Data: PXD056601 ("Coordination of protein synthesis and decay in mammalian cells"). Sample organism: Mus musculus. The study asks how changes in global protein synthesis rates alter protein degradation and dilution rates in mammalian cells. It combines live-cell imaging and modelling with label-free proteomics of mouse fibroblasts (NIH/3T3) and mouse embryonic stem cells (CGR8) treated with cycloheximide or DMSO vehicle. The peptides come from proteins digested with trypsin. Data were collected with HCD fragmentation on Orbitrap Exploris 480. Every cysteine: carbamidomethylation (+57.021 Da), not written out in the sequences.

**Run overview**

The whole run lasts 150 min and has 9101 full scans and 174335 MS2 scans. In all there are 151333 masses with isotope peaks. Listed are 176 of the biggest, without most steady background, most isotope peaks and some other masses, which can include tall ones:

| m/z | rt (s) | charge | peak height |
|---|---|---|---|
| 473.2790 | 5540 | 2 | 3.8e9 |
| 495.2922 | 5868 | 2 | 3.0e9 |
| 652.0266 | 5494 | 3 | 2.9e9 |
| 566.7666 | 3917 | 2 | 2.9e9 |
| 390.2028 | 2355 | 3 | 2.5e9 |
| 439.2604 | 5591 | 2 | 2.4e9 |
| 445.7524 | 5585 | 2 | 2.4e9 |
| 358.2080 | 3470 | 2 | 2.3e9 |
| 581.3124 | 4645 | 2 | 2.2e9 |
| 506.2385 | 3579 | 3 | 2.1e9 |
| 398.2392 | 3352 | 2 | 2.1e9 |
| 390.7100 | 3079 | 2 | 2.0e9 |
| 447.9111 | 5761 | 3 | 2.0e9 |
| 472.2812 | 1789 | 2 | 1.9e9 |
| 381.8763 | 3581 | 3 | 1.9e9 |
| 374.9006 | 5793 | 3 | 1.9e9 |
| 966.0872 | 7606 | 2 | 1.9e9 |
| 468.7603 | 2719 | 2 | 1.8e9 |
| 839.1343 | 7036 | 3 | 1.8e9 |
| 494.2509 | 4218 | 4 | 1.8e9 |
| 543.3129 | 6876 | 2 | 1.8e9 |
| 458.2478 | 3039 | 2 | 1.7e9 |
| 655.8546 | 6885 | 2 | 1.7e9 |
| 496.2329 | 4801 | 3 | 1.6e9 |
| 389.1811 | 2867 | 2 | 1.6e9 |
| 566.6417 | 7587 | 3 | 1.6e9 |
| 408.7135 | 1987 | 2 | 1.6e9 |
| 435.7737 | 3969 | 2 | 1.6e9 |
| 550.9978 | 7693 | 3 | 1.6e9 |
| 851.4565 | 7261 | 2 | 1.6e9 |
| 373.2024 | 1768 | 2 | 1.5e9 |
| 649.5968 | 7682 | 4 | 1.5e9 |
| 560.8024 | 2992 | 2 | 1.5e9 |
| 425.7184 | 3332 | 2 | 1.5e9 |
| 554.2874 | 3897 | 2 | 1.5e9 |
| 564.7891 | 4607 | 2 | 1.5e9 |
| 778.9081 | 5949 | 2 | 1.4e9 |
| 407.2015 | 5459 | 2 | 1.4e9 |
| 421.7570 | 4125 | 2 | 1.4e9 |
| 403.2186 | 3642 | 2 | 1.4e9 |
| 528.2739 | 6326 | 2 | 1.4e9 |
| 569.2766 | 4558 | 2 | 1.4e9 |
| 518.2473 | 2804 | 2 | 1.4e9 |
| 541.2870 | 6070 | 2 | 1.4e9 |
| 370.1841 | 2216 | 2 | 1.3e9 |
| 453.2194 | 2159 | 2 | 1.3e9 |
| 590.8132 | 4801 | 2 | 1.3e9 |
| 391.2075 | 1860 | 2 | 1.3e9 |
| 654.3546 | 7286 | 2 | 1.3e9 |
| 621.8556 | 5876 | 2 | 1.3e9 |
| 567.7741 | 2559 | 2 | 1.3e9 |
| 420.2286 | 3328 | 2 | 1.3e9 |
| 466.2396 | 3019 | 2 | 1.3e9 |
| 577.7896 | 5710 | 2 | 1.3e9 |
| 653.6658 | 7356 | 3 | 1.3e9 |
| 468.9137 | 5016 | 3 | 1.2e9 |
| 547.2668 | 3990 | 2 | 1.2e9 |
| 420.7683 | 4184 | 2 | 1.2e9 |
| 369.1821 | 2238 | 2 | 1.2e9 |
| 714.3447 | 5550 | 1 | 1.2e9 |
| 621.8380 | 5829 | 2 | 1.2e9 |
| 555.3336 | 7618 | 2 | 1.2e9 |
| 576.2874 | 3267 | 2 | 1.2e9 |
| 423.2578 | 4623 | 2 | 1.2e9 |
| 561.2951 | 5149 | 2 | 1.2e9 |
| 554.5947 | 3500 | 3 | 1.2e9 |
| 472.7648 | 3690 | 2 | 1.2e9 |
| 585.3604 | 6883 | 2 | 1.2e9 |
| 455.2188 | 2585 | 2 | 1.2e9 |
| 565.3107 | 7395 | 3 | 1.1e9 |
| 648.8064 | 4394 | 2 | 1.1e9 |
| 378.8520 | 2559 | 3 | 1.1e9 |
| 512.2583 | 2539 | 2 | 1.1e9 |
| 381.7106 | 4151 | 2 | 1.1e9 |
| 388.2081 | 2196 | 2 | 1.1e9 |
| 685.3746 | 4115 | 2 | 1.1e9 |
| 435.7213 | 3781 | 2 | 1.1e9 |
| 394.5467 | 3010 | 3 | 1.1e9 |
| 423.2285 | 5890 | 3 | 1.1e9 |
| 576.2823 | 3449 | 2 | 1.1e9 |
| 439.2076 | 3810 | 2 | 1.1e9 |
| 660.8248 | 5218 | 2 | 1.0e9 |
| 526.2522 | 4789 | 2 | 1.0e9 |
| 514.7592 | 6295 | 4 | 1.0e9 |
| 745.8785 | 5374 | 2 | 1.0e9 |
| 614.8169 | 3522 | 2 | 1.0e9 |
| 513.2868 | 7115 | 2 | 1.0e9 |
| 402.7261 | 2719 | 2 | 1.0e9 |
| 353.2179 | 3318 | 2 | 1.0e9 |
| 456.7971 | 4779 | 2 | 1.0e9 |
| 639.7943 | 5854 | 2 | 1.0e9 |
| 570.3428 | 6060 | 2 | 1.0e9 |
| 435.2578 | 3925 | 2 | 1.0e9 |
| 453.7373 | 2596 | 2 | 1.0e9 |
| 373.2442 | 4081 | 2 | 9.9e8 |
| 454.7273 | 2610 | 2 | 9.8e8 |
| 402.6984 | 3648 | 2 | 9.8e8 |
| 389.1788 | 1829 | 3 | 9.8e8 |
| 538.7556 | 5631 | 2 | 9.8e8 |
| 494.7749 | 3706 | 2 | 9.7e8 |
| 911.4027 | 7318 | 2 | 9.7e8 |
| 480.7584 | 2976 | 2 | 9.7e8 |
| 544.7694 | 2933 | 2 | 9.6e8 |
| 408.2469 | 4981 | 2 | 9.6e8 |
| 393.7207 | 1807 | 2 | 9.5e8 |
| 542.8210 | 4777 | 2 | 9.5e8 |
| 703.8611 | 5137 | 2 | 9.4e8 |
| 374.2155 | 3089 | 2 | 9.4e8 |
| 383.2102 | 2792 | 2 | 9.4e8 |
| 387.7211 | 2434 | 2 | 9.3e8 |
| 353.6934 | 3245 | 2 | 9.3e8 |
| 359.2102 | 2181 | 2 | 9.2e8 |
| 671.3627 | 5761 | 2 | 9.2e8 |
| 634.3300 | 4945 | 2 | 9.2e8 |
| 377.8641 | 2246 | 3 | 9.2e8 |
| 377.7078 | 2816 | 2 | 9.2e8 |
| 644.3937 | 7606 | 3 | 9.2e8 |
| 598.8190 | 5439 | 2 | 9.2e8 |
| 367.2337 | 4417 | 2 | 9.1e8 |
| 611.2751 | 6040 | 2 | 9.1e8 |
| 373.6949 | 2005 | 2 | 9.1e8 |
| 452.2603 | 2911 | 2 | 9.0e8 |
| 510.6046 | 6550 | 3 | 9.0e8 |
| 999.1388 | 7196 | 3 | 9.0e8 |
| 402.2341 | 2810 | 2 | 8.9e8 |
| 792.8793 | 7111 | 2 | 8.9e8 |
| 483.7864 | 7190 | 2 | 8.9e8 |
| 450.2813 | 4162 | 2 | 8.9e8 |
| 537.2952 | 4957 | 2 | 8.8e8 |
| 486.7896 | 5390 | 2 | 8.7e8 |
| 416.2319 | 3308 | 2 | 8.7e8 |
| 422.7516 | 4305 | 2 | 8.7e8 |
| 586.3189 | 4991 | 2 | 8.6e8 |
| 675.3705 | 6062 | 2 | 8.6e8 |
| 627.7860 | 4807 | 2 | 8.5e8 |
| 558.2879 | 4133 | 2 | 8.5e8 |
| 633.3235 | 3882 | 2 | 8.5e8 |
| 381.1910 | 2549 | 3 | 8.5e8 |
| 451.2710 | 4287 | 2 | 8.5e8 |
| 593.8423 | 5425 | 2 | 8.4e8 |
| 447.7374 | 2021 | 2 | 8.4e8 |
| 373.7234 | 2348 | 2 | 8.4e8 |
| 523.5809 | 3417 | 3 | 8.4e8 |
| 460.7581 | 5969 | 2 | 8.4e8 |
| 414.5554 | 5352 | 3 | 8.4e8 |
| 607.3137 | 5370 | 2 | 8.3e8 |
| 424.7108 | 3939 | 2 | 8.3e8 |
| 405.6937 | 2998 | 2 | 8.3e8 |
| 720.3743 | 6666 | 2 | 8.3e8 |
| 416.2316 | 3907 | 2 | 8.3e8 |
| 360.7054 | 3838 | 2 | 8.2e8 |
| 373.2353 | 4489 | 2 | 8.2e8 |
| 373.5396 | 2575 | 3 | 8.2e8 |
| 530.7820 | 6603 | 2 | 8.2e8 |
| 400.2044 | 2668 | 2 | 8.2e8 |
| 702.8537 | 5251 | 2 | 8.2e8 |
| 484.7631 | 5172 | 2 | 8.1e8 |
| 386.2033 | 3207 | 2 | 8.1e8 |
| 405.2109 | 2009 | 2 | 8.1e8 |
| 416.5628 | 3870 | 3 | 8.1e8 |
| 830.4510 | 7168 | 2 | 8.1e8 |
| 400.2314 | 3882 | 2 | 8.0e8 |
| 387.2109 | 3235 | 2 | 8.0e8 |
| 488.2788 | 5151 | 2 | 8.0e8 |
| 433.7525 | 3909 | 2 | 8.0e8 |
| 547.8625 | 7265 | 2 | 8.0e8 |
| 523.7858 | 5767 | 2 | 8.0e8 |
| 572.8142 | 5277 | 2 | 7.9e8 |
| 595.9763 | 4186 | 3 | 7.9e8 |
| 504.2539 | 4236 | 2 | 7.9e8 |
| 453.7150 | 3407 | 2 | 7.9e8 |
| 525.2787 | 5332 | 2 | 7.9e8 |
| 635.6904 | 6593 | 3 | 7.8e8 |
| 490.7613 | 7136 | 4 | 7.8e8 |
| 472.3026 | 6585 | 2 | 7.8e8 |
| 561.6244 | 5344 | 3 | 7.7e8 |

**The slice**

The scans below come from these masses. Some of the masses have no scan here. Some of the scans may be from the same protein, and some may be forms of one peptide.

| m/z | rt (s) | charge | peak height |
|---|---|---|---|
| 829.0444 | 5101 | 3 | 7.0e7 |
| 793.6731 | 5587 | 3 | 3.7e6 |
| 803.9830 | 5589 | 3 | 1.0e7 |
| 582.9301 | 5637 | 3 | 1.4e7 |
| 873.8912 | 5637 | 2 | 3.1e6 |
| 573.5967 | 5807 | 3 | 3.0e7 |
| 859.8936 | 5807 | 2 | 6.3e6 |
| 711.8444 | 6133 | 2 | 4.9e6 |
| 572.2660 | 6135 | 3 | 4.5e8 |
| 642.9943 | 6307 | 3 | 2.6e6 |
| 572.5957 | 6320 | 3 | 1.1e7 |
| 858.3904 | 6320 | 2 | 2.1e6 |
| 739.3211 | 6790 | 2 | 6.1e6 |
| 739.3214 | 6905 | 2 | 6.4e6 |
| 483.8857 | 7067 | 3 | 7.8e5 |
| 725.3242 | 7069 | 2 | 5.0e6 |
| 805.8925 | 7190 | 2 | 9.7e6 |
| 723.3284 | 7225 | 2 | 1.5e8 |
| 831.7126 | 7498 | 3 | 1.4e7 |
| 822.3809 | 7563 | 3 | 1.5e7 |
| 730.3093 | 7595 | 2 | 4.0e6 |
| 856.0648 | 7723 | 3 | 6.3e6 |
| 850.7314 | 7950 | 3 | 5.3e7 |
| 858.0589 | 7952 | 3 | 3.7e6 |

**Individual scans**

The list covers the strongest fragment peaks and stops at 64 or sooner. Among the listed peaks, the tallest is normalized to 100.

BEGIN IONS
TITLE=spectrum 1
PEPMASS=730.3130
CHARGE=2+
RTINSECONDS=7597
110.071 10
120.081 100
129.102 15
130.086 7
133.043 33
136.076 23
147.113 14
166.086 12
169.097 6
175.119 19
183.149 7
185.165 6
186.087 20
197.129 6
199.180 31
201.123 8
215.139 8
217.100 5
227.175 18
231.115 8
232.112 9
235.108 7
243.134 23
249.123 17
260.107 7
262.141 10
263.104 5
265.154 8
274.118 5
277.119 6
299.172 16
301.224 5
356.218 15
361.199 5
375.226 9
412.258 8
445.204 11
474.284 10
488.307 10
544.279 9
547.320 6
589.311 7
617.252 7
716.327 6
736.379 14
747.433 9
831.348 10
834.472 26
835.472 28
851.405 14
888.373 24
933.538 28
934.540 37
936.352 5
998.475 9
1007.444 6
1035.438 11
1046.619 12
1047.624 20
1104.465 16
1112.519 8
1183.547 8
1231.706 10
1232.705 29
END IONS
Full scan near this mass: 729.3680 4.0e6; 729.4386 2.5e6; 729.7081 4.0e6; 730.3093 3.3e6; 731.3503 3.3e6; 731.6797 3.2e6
Rank 1: VPAFEGDDGFCVF (confidence 0.95)
Annotated peaks:
mz,ion
166.086,y1 +F
265.154,y2 +V
197.129,b2 +VP
544.279,b5 +AFE
716.327,b7 +GD
831.348,b8 +D
888.373,b9 +G
1035.438,b10 +F
1007.444,a10
617.252,PAFEGD internal
120.081,imm F
133.043,imm C(cam)

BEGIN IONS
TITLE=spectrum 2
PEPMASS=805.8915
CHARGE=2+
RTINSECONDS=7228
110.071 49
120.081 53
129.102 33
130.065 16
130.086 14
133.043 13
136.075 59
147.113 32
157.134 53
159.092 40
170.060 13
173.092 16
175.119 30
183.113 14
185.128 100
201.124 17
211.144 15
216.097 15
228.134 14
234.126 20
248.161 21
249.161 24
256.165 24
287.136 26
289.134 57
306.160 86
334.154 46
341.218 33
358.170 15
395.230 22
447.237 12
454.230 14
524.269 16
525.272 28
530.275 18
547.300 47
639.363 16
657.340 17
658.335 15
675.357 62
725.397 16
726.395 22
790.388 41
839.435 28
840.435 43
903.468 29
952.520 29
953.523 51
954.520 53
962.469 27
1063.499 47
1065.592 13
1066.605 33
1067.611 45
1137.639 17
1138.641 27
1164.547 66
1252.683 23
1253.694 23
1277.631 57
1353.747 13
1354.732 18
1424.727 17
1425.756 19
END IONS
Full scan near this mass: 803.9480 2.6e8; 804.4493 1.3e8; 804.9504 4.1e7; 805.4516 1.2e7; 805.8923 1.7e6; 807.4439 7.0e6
Rank 1: WFLTCIN[Deamidated]QPQFR (confidence 0.99)
Annotated peaks:
mz,ion
175.119,y1 +R
547.300,y4 +PQF
675.357,y5 +Q
790.388,y6 +N[Deamidated]
903.468,y7 +I
1063.499,y8 +C
1164.547,y9 +T
1277.631,y10 +L
334.154,b2 +WF
447.237,b3 +L
658.335,y5-NH3
530.275,b4-H2O
306.160,a2
454.230,IN[Deamidated]QP internal
120.081,imm F
133.043,imm C(cam)
159.092,imm W

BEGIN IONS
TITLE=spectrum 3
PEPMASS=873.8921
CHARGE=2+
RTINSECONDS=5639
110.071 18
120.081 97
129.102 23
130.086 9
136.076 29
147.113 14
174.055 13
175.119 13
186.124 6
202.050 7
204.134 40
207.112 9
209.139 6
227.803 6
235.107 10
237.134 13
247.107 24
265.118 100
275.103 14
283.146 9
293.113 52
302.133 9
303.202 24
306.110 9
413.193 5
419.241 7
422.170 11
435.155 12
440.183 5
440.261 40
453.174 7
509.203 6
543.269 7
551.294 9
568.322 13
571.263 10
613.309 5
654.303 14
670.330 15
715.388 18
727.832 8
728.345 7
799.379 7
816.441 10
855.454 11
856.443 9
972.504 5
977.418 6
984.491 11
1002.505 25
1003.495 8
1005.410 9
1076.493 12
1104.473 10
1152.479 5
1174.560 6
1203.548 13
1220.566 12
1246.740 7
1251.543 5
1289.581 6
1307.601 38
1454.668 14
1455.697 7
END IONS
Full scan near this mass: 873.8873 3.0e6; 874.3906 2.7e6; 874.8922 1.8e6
Rank 1: EYFSW[Dioxidation]EGTFQHVGK (confidence 0.90)
Annotated peaks:
mz,ion
147.113,y1 +K
204.134,y2 +G
303.202,y3 +V
440.261,y4 +H
568.322,y5 +Q
715.388,y6 +F
816.441,y7 +T
1002.505,y9 +EG
1220.566,y10 +W[Dioxidation]
1307.601,y11 +S
654.303,y11++
1454.668,y12 +F
727.832,y12++
293.113,b2 +EY
440.183,b3 +F
129.102,y1-H2O
130.086,y1-NH3
186.124,y2-H2O
551.294,y5-NH3
855.454,y8-H2O
984.491,y9-H2O
1203.548,y10-NH3
1289.581,y11-H2O
275.103,b2-H2O
422.170,b3-H2O
509.203,b4-H2O
265.118,a2
207.112,FS-CO internal
209.139,HV-CO internal
235.107,FS internal
237.134,HV internal
306.110,SW[Dioxidation] internal
413.193,FQH internal
453.174,FSW[Dioxidation] internal
110.071,imm H
120.081,imm F
136.076,imm Y

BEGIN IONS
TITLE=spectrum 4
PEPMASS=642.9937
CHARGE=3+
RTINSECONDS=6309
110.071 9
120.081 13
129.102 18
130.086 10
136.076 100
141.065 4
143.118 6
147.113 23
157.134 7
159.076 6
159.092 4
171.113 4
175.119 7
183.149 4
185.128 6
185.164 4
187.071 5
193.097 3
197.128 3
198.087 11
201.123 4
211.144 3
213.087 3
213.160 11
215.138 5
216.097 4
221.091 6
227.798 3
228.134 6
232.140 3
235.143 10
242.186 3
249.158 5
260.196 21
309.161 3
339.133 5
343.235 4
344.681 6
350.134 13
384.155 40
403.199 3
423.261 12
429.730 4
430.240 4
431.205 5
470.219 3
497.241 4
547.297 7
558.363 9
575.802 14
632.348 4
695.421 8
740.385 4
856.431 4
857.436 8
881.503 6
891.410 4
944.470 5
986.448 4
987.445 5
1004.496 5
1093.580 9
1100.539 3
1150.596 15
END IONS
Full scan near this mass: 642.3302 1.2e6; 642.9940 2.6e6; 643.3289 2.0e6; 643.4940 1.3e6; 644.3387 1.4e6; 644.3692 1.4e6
Rank 1: ADYVGSALGPDWHGGLALK (confidence 0.99)
Annotated peaks:
mz,ion
147.113,y1 +K
260.196,y2 +L
558.363,y6
695.421,y7 +H
881.503,y8 +W
1093.580,y10 +PD
547.297,y10++
1150.596,y11 +G
575.802,y11++
632.348,y12++ +L
187.071,b2 +AD
350.134,b3 +Y
129.102,y1-H2O
130.086,y1-NH3
242.186,y2-H2O
159.076,a2
143.118,LG-CO internal
157.134,AL-CO internal
171.113,LG internal
185.128,AL internal
198.087,GSA-H2O internal
213.087,PD internal
216.097,GSA internal
228.134,GGL internal
110.071,imm H
136.076,imm Y
159.092,imm W

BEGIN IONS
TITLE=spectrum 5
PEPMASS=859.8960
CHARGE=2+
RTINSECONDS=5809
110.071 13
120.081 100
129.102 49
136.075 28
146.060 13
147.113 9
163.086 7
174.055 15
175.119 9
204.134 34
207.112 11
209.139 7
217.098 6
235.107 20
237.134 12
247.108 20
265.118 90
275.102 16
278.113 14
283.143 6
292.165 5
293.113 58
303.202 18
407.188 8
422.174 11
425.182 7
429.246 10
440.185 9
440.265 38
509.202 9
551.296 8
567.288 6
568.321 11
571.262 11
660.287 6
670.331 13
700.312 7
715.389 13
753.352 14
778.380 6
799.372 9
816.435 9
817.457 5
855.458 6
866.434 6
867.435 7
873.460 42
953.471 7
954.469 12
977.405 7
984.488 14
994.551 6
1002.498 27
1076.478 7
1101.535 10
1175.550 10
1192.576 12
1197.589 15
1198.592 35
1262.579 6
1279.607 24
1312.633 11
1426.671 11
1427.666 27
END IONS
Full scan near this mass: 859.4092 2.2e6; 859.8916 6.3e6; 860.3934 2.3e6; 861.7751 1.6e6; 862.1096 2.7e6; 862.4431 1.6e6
Relative to scan 3, this peptide measures about 27.99 Da lighter. Shared peaks include that scan's y1, y2, y3, y4, y5, y6, y7 and y9. Moved by the same mass: that scan's y10 to 1192.576, y11 to 1279.607, y12 to 1426.671.
Rank 1: EYFSW[Trp->Kynurenin]EGTFQHVGK (confidence 0.90)
Annotated peaks:
mz,ion
147.113,y1 +K
204.134,y2 +G
303.202,y3 +V
440.265,y4 +H
568.321,y5 +Q
715.389,y6 +F
816.435,y7 +T
873.460,y8 +G
1002.498,y9 +E
1192.576,y10 +W[Trp->Kynurenin]
1279.607,y11 +S
1426.671,y12 +F
293.113,b2 +EY
440.185,b3 +F
129.102,y1-H2O
551.296,y5-NH3
984.488,y9-H2O
1175.550,y10-NH3
1262.579,y11-NH3
275.102,b2-H2O
422.174,b3-H2O
509.202,b4-H2O
265.118,a2
207.112,FS-CO internal
209.139,HV-CO internal
217.098,FS-H2O internal
235.107,FS internal
237.134,HV internal
278.113,SW[Trp->Kynurenin] internal
425.182,FSW[Trp->Kynurenin] internal
110.071,imm H
120.081,imm F
136.075,imm Y

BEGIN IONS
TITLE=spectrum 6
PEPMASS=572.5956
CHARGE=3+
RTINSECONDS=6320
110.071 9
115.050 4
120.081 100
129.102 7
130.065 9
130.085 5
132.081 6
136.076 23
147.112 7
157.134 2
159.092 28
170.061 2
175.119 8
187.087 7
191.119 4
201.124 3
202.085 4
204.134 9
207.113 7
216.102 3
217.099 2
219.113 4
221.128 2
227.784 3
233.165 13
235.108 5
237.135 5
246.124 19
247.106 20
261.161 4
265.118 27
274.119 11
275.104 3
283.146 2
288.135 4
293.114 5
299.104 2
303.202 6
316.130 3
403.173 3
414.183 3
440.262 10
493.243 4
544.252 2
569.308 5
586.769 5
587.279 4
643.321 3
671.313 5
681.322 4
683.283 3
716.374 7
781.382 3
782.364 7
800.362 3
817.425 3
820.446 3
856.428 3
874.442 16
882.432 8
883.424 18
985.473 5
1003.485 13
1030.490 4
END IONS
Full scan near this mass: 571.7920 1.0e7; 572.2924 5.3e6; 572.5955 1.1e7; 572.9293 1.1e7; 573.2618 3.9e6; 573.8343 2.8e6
Compared with scan 5, this peptide measures about 3.01 Da lighter. Shared peaks include scan 5's b2, y1, y2, y3 and y4.
Rank 1: EYFSWEGTFQ[Deamidated]HVGK (confidence 0.99)
Annotated peaks:
mz,ion
147.112,y1 +K
204.134,y2 +G
303.202,y3 +V
440.262,y4 +H
569.308,y5 +Q[Deamidated]
716.374,y6 +F
817.425,y7 +T
874.442,y8 +G
1003.485,y9 +E
293.114,b2 +EY
129.102,y1-H2O
130.085,y1-NH3
856.428,y8-H2O
985.473,y9-H2O
493.243,y9-H2O++
586.769,y10-NH3++
275.104,b2-H2O
265.118,a2
207.113,FS-CO internal
217.099,FS-H2O internal
235.108,FS internal
237.135,HV internal
246.124,SW-CO internal
274.119,SW internal
288.135,WE-CO internal
316.130,WE internal
110.071,imm H
120.081,imm F
136.076,imm Y
159.092,imm W

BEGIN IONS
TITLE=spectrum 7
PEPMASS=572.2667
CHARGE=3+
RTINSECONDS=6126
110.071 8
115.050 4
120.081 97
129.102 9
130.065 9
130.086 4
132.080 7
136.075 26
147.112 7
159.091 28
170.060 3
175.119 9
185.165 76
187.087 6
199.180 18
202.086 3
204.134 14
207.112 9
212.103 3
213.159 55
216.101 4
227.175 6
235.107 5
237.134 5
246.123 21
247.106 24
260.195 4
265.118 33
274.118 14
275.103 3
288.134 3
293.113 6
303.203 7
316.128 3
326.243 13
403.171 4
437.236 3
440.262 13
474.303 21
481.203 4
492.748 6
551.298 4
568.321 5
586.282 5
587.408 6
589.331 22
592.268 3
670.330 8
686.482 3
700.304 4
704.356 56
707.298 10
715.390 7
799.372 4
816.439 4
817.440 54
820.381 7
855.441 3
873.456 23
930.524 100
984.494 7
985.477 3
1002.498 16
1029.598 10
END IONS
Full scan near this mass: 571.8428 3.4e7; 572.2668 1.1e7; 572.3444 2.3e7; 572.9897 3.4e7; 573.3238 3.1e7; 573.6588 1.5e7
Compared with scan 6, this peptide measures about 0.99 Da lighter. Recurring here: that scan's b2, y1, y2, y3 and y4. Shifted by that mass: scan 6's y5 to 568.321, y6 to 715.390, y7 to 816.439, y8 to 873.456, y9 to 1002.498.
Rank 1: EYFSWEGTFQHVGK (confidence 0.99)
Annotated peaks:
mz,ion
147.112,y1 +K
204.134,y2 +G
303.203,y3 +V
440.262,y4 +H
568.321,y5 +Q
715.390,y6 +F
816.439,y7 +T
873.456,y8 +G
437.236,y8++
1002.498,y9 +E
293.113,b2 +EY
129.102,y1-H2O
130.086,y1-NH3
551.298,y5-NH3
855.441,y8-H2O
984.494,y9-H2O
985.477,y9-NH3
492.748,y9-H2O++
586.282,y10-NH3++
275.103,b2-H2O
265.118,a2
110.071,imm H
120.081,imm F
136.075,imm Y
159.091,imm W
Apparently also in the isolation window: IVLIDDSIVR (2+, m/z 571.84): y1 175.119, b2 213.159, b3 326.243, y4 474.303, y5 589.331, y6 704.356, y7 817.440, y8 930.524, y9 1029.598

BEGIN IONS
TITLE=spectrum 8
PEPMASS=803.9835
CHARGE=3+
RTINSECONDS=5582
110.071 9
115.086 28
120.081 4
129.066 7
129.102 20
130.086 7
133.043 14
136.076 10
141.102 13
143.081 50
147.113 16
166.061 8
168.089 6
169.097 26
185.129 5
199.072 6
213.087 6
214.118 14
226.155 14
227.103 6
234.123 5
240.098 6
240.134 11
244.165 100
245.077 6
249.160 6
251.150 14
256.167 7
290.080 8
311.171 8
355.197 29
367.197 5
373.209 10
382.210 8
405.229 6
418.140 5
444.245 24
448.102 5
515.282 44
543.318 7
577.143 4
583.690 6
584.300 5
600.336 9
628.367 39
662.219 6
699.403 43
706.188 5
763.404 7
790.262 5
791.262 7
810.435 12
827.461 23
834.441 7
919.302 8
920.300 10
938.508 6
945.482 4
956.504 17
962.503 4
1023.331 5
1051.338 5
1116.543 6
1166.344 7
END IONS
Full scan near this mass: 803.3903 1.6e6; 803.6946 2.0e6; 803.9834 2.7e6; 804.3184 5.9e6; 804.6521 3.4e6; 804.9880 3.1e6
Rank 1: AAAPAPEEEMDECEQALAAEPK, carrying an iron(III) ion in place of three protons (+52.911 Da) at an undetermined site (confidence 0.90)
Annotated peaks:
mz,ion
147.113,y1 +K
244.165,y2 +P
373.209,y3 +E
444.245,y4 +A
515.282,y5 +A
628.367,y6 +L
699.403,y7 +A
827.461,y8 +Q
956.504,y9 +E
1116.543,y10 +C
143.081,b2 +AA
214.118,b3 +A
311.171,b4 +P
382.210,b5 +A
790.262,b8 +PE[Cation:Fe]E
919.302,b9 +E
129.102,y1-H2O
130.086,y1-NH3
226.155,y2-H2O
355.197,y3-H2O
810.435,y8-NH3
405.229,y8-H2O++
115.086,a2
141.102,AP-CO internal
169.097,AP internal
185.129,AL internal
227.103,EP internal
240.134,AAP internal
245.077,DE internal
256.167,ALA internal
290.080,EC internal
418.140,CEQ internal
448.102,PAPE[Cation:Fe] internal
577.143,PAPE[Cation:Fe]E internal
706.188,PAPE[Cation:Fe]EE internal
133.043,imm C(cam)

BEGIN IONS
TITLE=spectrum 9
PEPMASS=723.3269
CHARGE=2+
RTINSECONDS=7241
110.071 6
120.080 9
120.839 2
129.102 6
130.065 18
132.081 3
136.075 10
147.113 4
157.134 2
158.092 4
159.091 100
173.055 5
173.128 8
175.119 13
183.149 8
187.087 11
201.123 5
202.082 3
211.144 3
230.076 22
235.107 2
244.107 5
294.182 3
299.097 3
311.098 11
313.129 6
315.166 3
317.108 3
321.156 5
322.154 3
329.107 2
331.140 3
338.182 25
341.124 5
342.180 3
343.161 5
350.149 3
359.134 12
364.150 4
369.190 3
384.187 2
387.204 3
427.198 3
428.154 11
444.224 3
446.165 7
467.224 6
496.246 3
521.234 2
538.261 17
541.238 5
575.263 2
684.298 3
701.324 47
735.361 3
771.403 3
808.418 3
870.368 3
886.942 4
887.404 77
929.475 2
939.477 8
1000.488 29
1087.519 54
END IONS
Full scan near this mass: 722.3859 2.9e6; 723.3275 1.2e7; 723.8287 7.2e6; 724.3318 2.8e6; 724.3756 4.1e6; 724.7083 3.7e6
Rank 1: DGWSLWYAEYR (confidence 0.99)
Annotated peaks:
mz,ion
175.119,y1 +R
338.182,y2 +Y
467.224,y3 +E
538.261,y4 +A
701.324,y5 +Y
887.404,y6 +W
1000.488,y7 +L
1087.519,y8 +S
173.055,b2 +DG
359.134,b3 +W
446.165,b4 +S
158.092,y1-NH3
321.156,y2-NH3
521.234,y4-NH3
684.298,y5-NH3
870.368,y6-NH3
341.124,b3-H2O
428.154,b4-H2O
541.238,b5-H2O
331.140,a3
173.128,SL-CO internal
201.123,SL internal
235.107,YA internal
244.107,GW internal
322.154,WY-CO internal
350.149,WY internal
364.150,YAE internal
369.190,WSL-H2O internal
387.204,WSL internal
444.224,GWSL internal
136.075,imm Y
159.091,imm W

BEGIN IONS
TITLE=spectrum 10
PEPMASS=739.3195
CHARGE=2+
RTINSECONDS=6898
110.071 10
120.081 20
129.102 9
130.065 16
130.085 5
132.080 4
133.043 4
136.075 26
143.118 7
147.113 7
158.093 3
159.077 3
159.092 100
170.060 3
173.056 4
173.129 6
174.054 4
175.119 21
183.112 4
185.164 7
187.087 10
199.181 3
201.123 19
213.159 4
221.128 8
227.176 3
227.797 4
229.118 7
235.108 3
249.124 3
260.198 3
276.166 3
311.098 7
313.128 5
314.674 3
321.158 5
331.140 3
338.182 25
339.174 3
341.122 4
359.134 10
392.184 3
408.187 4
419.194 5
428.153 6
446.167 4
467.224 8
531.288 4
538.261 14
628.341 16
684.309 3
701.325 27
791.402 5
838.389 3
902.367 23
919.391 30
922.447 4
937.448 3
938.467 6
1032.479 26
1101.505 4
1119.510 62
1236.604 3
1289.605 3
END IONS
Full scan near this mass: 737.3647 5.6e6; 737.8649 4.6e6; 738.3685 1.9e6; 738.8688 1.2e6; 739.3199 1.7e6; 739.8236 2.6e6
Compared with scan 9, the neutral mass is about 31.99 Da heavier. Shared peaks include that scan's b2, b3, b4, y1, y2, y3, y4 and y5. Moved by the same mass: that scan's y6 to 919.391, y7 to 1032.479, y8 to 1119.510.
Rank 1: DGWSLW[Dioxidation]YAEYR (confidence 0.90)
Annotated peaks:
mz,ion
175.119,y1 +R
338.182,y2 +Y
467.224,y3 +E
538.261,y4 +A
701.325,y5 +Y
919.391,y6 +W[Dioxidation]
1032.479,y7 +L
1119.510,y8 +S
173.056,b2 +DG
359.134,b3 +W
446.167,b4 +S
158.093,y1-NH3
321.158,y2-NH3
902.367,y6-NH3
1101.505,y8-H2O
341.122,b3-H2O
428.153,b4-H2O
331.140,a3
173.129,SL-CO internal
183.112,SL-H2O internal
201.123,SL internal
235.108,YA internal
419.194,SLW[Dioxidation] internal
136.075,imm Y
159.092,imm W

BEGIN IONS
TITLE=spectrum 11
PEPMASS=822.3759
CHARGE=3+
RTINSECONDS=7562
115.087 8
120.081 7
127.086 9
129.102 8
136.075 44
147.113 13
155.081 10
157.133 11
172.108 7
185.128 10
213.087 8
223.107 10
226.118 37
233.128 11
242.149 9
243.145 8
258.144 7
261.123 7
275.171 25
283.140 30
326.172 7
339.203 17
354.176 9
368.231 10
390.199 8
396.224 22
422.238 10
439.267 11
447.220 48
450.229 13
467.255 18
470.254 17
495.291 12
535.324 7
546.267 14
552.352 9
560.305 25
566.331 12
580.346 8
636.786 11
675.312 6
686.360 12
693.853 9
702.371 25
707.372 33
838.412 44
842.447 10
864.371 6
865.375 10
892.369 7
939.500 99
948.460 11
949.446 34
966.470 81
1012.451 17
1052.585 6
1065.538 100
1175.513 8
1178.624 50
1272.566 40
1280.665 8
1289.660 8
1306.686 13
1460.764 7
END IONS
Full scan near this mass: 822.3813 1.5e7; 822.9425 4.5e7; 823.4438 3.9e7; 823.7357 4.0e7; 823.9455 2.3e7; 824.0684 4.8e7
Rank 1: YSNEDTLSVALPYFW[Trp->Kynurenin]EHFDK (confidence 0.40); alternatively something unlisted (confidence 0.60)
Annotated peaks:
mz,ion
147.113,y1 +K
546.267,y4 +HFD
675.312,y5 +E
865.375,y6 +W[Trp->Kynurenin]
1012.451,y7 +F
1175.513,y8 +Y
1272.566,y9 +P
636.786,y9++
129.102,y1-H2O
892.369,b8-H2O
223.107,a2
120.081,imm F
136.075,imm Y

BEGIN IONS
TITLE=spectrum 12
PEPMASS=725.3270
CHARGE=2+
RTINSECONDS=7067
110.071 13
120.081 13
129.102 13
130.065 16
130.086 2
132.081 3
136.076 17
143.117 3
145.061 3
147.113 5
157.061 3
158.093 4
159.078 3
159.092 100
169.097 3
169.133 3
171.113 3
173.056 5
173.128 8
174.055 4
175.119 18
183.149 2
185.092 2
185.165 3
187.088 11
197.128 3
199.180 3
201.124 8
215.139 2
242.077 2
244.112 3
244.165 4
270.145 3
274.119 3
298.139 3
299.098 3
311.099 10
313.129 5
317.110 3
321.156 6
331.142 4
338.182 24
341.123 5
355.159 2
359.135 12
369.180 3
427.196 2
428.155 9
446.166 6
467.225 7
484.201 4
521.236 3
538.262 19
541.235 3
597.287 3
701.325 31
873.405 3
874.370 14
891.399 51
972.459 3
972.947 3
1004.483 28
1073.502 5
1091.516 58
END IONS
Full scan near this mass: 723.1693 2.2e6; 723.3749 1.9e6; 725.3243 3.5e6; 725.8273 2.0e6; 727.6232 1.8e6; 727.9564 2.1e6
Relative to scan 9, this peptide measures about 4.00 Da heavier. Recurring here: that scan's b2, b3, b4, y1, y2, y3, y4 and y5. Shifted by that mass: that scan's y6 to 891.399, y7 to 1004.483, y8 to 1091.516.
Rank 1: DGWSLW[Trp->Kynurenin]YAEYR (confidence 0.90)
Annotated peaks:
mz,ion
175.119,y1 +R
338.182,y2 +Y
467.225,y3 +E
538.262,y4 +A
701.325,y5 +Y
891.399,y6 +W[Trp->Kynurenin]
1004.483,y7 +L
1091.516,y8 +S
173.056,b2 +DG
359.135,b3 +W
446.166,b4 +S
158.093,y1-NH3
321.156,y2-NH3
521.236,y4-NH3
874.370,y6-NH3
1073.502,y8-H2O
341.123,b3-H2O
428.155,b4-H2O
541.235,b5-H2O
145.061,a2
331.142,a3
173.128,SL-CO internal
201.124,SL internal
274.119,WS internal
136.076,imm Y
159.092,imm W

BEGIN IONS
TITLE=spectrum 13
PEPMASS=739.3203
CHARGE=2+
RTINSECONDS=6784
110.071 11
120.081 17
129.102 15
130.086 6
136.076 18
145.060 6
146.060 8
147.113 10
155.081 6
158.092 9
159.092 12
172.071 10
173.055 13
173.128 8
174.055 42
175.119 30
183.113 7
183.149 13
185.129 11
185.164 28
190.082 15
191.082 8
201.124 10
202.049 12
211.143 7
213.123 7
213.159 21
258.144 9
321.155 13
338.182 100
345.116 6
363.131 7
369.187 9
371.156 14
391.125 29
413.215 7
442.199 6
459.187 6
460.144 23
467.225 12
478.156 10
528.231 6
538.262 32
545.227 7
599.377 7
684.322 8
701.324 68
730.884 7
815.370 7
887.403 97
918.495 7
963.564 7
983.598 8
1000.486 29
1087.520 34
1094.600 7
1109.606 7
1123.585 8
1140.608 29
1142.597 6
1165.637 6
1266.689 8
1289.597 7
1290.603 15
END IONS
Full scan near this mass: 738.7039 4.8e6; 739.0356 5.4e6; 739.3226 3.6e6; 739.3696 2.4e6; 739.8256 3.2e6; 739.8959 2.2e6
The same precursor as scan 10, but 2 min earlier. A modification may sit on another residue here, which would move the fragments between the two sites. Shared peaks include scan 10's b2, y1, y2, y3, y4 and y5.
Rank 1: DGW[Dioxidation]SLWYAEYR (confidence 0.90)
Annotated peaks:
mz,ion
175.119,y1 +R
338.182,y2 +Y
467.225,y3 +E
538.262,y4 +A
701.324,y5 +Y
887.403,y6 +W
1000.486,y7 +L
1087.520,y8 +S
173.055,b2 +DG
391.125,b3 +W[Dioxidation]
478.156,b4 +S
158.092,y1-NH3
321.155,y2-NH3
460.144,b4-H2O
145.060,a2
363.131,a3
173.128,SL-CO internal
183.113,SL-H2O internal
201.124,SL internal
136.076,imm Y
159.092,imm W

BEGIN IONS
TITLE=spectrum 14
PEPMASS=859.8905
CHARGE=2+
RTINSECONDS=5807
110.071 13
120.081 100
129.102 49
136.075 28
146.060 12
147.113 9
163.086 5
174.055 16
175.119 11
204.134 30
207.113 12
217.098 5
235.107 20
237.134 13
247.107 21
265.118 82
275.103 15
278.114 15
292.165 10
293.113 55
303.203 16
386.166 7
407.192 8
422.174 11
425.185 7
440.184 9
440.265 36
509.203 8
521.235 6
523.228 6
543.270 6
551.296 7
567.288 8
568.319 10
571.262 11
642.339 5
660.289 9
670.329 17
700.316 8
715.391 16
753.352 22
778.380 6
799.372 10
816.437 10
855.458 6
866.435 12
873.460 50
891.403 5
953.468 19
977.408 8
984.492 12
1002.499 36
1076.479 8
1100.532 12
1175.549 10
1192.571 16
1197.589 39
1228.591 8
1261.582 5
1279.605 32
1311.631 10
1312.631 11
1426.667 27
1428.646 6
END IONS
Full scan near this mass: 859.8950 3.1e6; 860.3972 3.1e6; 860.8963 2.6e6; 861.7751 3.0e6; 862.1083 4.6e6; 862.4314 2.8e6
The same precursor as scan 5 and at about the same time. Shared peaks include scan 5's y5, y6, y7, y8, y9, y10, y11 and y12.
Rank 1: EYFSW[Trp->Kynurenin]EGTFQHVGK (confidence 0.90)
Annotated peaks:
mz,ion
147.113,y1 +K
204.134,y2 +G
303.203,y3 +V
440.265,y4 +H
568.319,y5 +Q
715.391,y6 +F
816.437,y7 +T
873.460,y8 +G
1002.499,y9 +E
1192.571,y10 +W[Trp->Kynurenin]
1279.605,y11 +S
1426.667,y12 +F
293.113,b2 +EY
440.184,b3 +F
129.102,y1-H2O
551.296,y5-NH3
984.492,y9-H2O
1175.549,y10-NH3
1261.582,y11-H2O
275.103,b2-H2O
422.174,b3-H2O
509.203,b4-H2O
265.118,a2
207.113,FS-CO internal
217.098,FS-H2O internal
235.107,FS internal
237.134,HV internal
278.114,SW[Trp->Kynurenin] internal
425.185,FSW[Trp->Kynurenin] internal
110.071,imm H
120.081,imm F
136.075,imm Y

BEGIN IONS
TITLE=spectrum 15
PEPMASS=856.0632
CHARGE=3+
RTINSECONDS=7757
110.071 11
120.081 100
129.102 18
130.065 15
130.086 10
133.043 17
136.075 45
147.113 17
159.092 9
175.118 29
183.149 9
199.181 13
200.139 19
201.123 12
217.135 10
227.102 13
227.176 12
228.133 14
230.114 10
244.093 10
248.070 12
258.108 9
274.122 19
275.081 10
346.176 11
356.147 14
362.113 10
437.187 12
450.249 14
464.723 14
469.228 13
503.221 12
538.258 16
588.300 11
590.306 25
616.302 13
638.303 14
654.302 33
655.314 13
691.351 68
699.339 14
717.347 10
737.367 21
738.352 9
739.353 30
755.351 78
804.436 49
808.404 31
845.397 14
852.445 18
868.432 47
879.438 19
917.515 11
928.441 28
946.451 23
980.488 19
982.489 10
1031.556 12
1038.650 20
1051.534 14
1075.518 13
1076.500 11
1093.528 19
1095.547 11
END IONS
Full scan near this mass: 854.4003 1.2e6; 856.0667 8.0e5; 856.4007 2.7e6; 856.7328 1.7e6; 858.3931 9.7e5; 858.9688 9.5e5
Rank 1: FPEELTQTFMSCNLITGM[Oxidation]FQR (confidence 0.99)
Annotated peaks:
mz,ion
175.118,y1 +R
450.249,y3 +FQ
654.302,y5 +GM[Oxidation]
755.351,y6 +T
868.432,y7 +I
1095.547,y9 +NL
503.221,b4
616.302,b5 +L
717.347,b6 +T
845.397,b7 +Q
946.451,b8 +T
1093.528,b9 +F
590.306,y5-CH4SO
691.351,y6-CH4SO
804.436,y7-CH4SO
917.515,y8-CH4SO
699.339,b6-H2O
928.441,b8-H2O
1075.518,b9-H2O
1076.500,b9-NH3
217.135,a2
346.176,a3
588.300,a5
356.147,PEE internal
362.113,SCN internal
469.228,PEEL internal
120.081,imm F
133.043,imm C(cam)

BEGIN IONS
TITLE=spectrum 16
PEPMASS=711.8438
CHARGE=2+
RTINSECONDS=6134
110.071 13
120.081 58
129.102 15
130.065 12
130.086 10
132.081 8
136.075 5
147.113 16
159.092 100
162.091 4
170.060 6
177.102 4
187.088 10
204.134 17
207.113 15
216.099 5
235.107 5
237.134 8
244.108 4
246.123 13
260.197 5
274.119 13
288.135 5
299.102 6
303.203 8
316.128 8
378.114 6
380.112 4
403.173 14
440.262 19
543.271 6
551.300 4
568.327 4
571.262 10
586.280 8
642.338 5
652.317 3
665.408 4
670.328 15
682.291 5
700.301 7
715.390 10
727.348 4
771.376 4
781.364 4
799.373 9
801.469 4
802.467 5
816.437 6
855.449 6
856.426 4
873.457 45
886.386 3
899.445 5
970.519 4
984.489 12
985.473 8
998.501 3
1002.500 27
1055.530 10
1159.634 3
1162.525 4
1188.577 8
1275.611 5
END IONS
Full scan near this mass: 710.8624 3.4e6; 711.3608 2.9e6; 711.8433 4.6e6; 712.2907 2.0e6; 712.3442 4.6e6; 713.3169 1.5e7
Against scan 7, the neutral mass is about 292.11 Da lighter. Recurring here: scan 7's y1, y2, y3, y4, y6, y7, y8 and y9.
Rank 1: FSWEGTFQHVGK (confidence 0.99)
Annotated peaks:
mz,ion
147.113,y1 +K
204.134,y2 +G
303.203,y3 +V
440.262,y4 +H
715.390,y6 +FQ
816.437,y7 +T
873.457,y8 +G
1002.500,y9 +E
1188.577,y10 +W
1275.611,y11 +S
235.107,b2 +FS
129.102,y1-H2O
130.086,y1-NH3
855.449,y8-H2O
856.426,y8-NH3
984.489,y9-H2O
985.473,y9-NH3
586.280,y10-NH3++
403.173,b3-H2O
207.113,a2
237.134,HV internal
246.123,SW-CO internal
274.119,SW internal
288.135,WE-CO internal
316.128,WE internal
110.071,imm H
120.081,imm F
159.092,imm W

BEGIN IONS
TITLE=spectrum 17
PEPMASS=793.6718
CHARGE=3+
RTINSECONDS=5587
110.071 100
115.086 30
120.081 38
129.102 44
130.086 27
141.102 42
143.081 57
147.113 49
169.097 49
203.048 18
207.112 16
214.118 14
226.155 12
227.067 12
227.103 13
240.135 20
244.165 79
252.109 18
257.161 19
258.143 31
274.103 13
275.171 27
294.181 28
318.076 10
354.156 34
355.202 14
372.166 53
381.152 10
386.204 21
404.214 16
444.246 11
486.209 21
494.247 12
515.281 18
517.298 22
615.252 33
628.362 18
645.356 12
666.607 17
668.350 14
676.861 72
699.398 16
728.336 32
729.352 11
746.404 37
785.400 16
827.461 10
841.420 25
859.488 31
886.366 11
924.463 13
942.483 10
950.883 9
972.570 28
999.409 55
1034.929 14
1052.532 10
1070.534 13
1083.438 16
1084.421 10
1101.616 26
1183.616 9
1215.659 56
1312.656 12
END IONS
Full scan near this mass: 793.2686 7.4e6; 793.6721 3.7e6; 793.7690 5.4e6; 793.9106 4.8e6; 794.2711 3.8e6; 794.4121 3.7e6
Against scan 8, the neutral mass is about 30.94 Da lighter. Shared peaks include that scan's b3, y1, y2, y4, y5, y6, y7 and y8.
Rank 1: AAAPAPEEEMDECEQALAAEPK, carrying a sodium ion in place of a proton (+21.982 Da) at an undetermined site (confidence 0.90)
Annotated peaks:
mz,ion
147.113,y1 +K
244.165,y2 +P
444.246,y4 +AE
515.281,y5 +A
258.143,y5++
628.362,y6 +L
699.398,y7 +A
827.461,y8 +Q
886.366,y15++
950.883,y16++ +E
999.409,y17++ +P
1034.929,y18++ +A
1083.438,y19++ +P
143.081,b2 +AA
214.118,b3 +A
129.102,y1-H2O
130.086,y1-NH3
226.155,y2-H2O
355.202,y3-H2O
115.086,a2
240.135,AAP internal

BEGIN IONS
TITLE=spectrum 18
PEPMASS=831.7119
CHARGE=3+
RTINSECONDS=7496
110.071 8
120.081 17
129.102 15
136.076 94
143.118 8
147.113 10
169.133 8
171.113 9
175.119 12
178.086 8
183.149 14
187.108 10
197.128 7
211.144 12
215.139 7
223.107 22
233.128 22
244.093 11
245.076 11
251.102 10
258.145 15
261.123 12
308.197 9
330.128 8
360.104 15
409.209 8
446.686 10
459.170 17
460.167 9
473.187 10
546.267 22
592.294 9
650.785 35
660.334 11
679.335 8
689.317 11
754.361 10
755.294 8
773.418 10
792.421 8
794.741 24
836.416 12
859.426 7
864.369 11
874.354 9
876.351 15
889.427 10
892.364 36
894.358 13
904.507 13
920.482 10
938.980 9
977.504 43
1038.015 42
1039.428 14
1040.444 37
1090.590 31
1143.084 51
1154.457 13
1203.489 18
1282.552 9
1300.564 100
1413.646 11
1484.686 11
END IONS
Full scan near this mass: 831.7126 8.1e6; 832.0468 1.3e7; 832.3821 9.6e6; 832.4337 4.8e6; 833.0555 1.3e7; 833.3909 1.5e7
Rank 1: YSNEDTLSVALPYFW[Dioxidation]EHFDK (confidence 0.40); alternatively something unlisted (confidence 0.60)
Annotated peaks:
mz,ion
147.113,y1 +K
409.209,y3 +FD
546.267,y4 +H
1040.444,y7 +FW[Dioxidation]E
1300.564,y9 +PY
650.785,y9++
1413.646,y10 +L
1484.686,y11 +A
251.102,b2 +YS
129.102,y1-H2O
876.351,y6-NH3
1282.552,y9-H2O
892.364,b8-H2O
223.107,a2
143.118,VA-CO internal
171.113,VA internal
183.149,LP-CO internal
187.108,SV internal
197.128,TL-H2O internal
211.144,LP internal
215.139,TL internal
233.128,PY-CO internal
244.093,NE internal
245.076,ED internal
258.145,SVA internal
261.123,PY internal
460.167,NEDT internal
110.071,imm H
120.081,imm F
136.076,imm Y

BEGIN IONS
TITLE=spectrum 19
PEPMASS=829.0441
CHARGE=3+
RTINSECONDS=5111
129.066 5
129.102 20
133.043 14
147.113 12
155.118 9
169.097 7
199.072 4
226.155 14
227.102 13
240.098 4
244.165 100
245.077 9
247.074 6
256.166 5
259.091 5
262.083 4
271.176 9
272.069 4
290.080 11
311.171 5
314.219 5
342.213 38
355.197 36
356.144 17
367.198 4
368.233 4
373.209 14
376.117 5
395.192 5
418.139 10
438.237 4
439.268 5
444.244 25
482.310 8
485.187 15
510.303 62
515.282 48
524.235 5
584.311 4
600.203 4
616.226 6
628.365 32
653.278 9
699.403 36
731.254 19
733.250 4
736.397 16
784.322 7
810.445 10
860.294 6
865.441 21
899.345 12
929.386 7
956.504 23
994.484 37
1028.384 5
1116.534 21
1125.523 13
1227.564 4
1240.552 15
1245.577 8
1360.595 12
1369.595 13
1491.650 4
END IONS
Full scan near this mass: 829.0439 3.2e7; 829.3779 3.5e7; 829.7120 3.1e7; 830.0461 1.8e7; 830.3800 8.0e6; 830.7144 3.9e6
Against scan 8, this peptide measures about 75.18 Da heavier. Recurring here: that scan's y2, y3, y4, y5, y6, y7, y9 and y10. Moved by the same mass: scan 8's b8 to 865.441 (b9 here), b9 to 994.484 (b10 here).
Rank 1: KAAAPAPEEEMDECEQALAAEPK (confidence 0.99)
Annotated peaks:
mz,ion
147.113,y1 +K
244.165,y2 +P
373.209,y3 +E
444.244,y4 +A
515.282,y5 +A
628.365,y6 +L
699.403,y7 +A
956.504,y9 +EQ
1116.534,y10 +C
1245.577,y11 +E
1360.595,y12 +D
1491.650,y13 +M
271.176,b3 +KAA
342.213,b4 +A
439.268,b5 +P
510.303,b6 +A
736.397,b8 +PE
865.441,b9 +E
994.484,b10 +E
1125.523,b11 +M
1240.552,b12 +D
1369.595,b13 +E
929.386,b17++
129.102,y1-H2O
226.155,y2-H2O
355.197,y3-H2O
1227.564,y11-H2O
314.219,a4
482.310,a6
169.097,AP internal
227.102,PE internal
245.077,DE internal
247.074,MD internal
256.166,ALA internal
259.091,EE internal
262.083,EC-CO internal
272.069,EC-H2O internal
290.080,EC internal
311.171,AAAP internal
356.144,PEE internal
376.117,EMD internal
395.192,PAPE internal
418.139,CEQ internal
485.187,PEEE internal
524.235,PAPEE internal
616.226,PEEEM internal
653.278,PAPEEE internal
731.254,PEEEMD internal
133.043,imm C(cam)

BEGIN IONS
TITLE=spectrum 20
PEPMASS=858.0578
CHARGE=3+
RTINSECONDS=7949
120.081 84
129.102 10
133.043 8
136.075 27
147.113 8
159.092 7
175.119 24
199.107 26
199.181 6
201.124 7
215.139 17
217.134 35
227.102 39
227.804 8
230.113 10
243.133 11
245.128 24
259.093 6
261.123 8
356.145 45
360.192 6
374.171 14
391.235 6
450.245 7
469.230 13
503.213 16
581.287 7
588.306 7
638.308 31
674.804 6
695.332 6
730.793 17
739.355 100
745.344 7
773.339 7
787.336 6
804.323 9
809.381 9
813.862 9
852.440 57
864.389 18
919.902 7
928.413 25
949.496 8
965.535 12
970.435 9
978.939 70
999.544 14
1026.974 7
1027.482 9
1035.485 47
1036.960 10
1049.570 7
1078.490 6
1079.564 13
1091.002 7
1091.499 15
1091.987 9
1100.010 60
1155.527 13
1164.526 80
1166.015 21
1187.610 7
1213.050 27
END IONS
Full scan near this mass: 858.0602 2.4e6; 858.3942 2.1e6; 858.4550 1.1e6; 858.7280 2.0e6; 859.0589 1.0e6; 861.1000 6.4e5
Rank 1: unidentified

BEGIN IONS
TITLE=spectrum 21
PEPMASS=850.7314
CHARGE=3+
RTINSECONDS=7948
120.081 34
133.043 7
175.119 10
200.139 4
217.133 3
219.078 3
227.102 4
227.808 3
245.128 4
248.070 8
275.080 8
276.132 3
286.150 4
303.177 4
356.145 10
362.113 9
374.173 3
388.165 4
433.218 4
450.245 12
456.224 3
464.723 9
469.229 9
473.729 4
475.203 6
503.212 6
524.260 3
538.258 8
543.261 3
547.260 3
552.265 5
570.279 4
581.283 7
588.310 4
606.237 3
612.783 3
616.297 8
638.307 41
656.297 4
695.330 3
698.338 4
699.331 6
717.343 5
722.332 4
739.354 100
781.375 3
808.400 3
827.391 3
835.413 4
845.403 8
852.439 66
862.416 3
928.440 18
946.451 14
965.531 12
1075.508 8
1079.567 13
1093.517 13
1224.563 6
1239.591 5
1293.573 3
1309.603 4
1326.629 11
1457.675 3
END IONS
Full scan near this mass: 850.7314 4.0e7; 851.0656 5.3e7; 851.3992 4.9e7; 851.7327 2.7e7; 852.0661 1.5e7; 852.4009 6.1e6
Compared with scan 15, the neutral mass is about 16.00 Da lighter. Recurring here: scan 15's b4, b5, b6, b7, b8, b9, y1 and y3. Shifted by that mass: scan 15's y5 to 638.307, y6 to 739.354, y7 to 852.439, y9 to 1079.567.
Rank 1: FPEELTQTFMSCNLITGMFQR (confidence 0.98)
Annotated peaks:
mz,ion
175.119,y1 +R
303.177,y2 +Q
450.245,y3 +F
581.283,y4 +M
638.307,y5 +G
739.354,y6 +T
852.439,y7 +I
965.531,y8 +L
1079.567,y9 +N
1239.591,y10 +C
1326.629,y11 +S
1457.675,y12 +M
245.128,b2 +FP
374.173,b3 +E
503.212,b4 +E
616.297,b5 +L
717.343,b6 +T
845.403,b7 +Q
946.451,b8 +T
1093.517,b9 +F
1224.563,b10 +M
286.150,y2-NH3
433.218,y3-NH3
722.332,y6-NH3
835.413,y7-NH3
1309.603,y11-NH3
699.331,b6-H2O
827.391,b7-H2O
928.440,b8-H2O
1075.508,b9-H2O
1293.573,b11-H2O
217.133,a2
219.078,MS internal
227.102,PE internal
248.070,SC internal
275.080,CN internal
276.132,FQ internal
356.145,PEE internal
362.113,SCN internal
388.165,CNL internal
469.229,PEEL internal
570.279,PEELT internal
698.338,PEELTQ internal
120.081,imm F
133.043,imm C(cam)

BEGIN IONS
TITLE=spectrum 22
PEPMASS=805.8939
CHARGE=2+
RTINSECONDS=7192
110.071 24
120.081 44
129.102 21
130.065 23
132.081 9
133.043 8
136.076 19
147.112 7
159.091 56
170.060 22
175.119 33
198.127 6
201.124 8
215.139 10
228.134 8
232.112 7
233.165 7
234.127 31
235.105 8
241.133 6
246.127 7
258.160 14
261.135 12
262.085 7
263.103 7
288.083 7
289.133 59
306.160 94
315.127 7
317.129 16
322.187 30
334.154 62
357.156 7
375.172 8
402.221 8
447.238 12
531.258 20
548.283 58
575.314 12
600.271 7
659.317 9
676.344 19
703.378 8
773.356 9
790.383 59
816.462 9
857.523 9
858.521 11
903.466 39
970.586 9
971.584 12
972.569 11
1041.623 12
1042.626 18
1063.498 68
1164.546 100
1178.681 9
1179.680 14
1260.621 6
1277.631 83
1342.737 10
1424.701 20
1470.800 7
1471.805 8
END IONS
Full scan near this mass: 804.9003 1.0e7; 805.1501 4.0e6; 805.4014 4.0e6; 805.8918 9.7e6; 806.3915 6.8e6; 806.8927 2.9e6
Same precursor as scan 2. A modification may sit on another residue here, which would move the fragments between the two sites. Shared peaks include scan 2's b2, b3, y1, y6, y7, y9 and y10.
Rank 1: WFLTCINQPQ[Deamidated]FR (confidence 0.95)
Annotated peaks:
mz,ion
175.119,y1 +R
322.187,y2 +F
676.344,y5 +QPQ[Deamidated]
790.383,y6 +N
903.466,y7 +I
1164.546,y9 +TC
1277.631,y10 +L
1424.701,y11 +F
334.154,b2 +WF
447.238,b3 +L
548.283,b4 +T
1063.498,b8
531.258,y4-NH3
659.317,y5-NH3
773.356,y6-NH3
306.160,a2
215.139,LT internal
228.134,IN internal
262.085,TC internal
357.156,LTC-H2O internal
375.172,LTC internal
120.081,imm F
133.043,imm C(cam)
159.091,imm W

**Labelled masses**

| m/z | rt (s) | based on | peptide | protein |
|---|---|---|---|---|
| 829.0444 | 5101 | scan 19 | KAAAPAPEEEMDECEQALAAEPK | Eef1g |
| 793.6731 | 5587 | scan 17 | AAAPAPEEEMDECEQALAAEPK with a sodium ion in place of a proton (+21.982 Da); the site is not settled | Eef1g |
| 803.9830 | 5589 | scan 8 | AAAPAPEEEMDECEQALAAEPK plus an iron(III) ion in place of three protons (+52.911 Da), site not determined | Eef1g |
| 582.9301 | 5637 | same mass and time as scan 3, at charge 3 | EYFSW[Dioxidation]EGTFQHVGK | Eef1g |
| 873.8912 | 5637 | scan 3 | EYFSW[Dioxidation]EGTFQHVGK | Eef1g |
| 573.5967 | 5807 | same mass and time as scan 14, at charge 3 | EYFSW[Trp->Kynurenin]EGTFQHVGK | Eef1g |
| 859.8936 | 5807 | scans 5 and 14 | EYFSW[Trp->Kynurenin]EGTFQHVGK | Eef1g |
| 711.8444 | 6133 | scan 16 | FSWEGTFQHVGK | Eef1g |
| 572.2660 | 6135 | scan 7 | EYFSWEGTFQHVGK | Eef1g |
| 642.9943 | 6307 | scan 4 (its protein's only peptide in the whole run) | ADYVGSALGPDWHGGLALK | Pyroxd1 (rests on one peptide) |
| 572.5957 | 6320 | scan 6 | EYFSWEGTFQ[Deamidated]HVGK | Eef1g |
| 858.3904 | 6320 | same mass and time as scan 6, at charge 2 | EYFSWEGTFQ[Deamidated]HVGK | Eef1g |
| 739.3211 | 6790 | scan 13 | DGW[Dioxidation]SLWYAEYR | Eef1g |
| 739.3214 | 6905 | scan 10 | DGWSLW[Dioxidation]YAEYR | Eef1g |
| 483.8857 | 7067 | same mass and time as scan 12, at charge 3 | DGWSLW[Trp->Kynurenin]YAEYR | Eef1g |
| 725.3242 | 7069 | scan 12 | DGWSLW[Trp->Kynurenin]YAEYR | Eef1g |
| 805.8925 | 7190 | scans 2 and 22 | WFLTCIN[Deamidated]QPQFR | Eef1g |
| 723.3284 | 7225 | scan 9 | DGWSLWYAEYR | Eef1g |
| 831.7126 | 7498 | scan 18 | YSNEDTLSVALPYFW[Dioxidation]EHFDK (only a guess) | Eef1g, if the peptide is right |
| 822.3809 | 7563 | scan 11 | YSNEDTLSVALPYFW[Trp->Kynurenin]EHFDK (only a guess) | Eef1g, if the peptide is right |
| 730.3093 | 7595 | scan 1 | VPAFEGDDGFCVF | Eef1g |
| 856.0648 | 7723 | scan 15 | FPEELTQTFMSCNLITGM[Oxidation]FQR | Eef1g |
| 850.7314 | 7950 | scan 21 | FPEELTQTFMSCNLITGMFQR | Eef1g |
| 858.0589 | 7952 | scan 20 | unlabelled | - |

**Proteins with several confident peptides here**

- Scans 1, 2, 3, 5, 6, 7, 8, 9, 10, 12, 13, 14, 15, 16, 17, 19, 21 and 22: 8 peptides of Elongation factor 1-gamma (Eef1g, Q9D8N0). These scans cover residues 58-70, 190-201, 253-275, 317-348 and 415-428 of its 437 residues. Scans 11 and 18 may belong here too.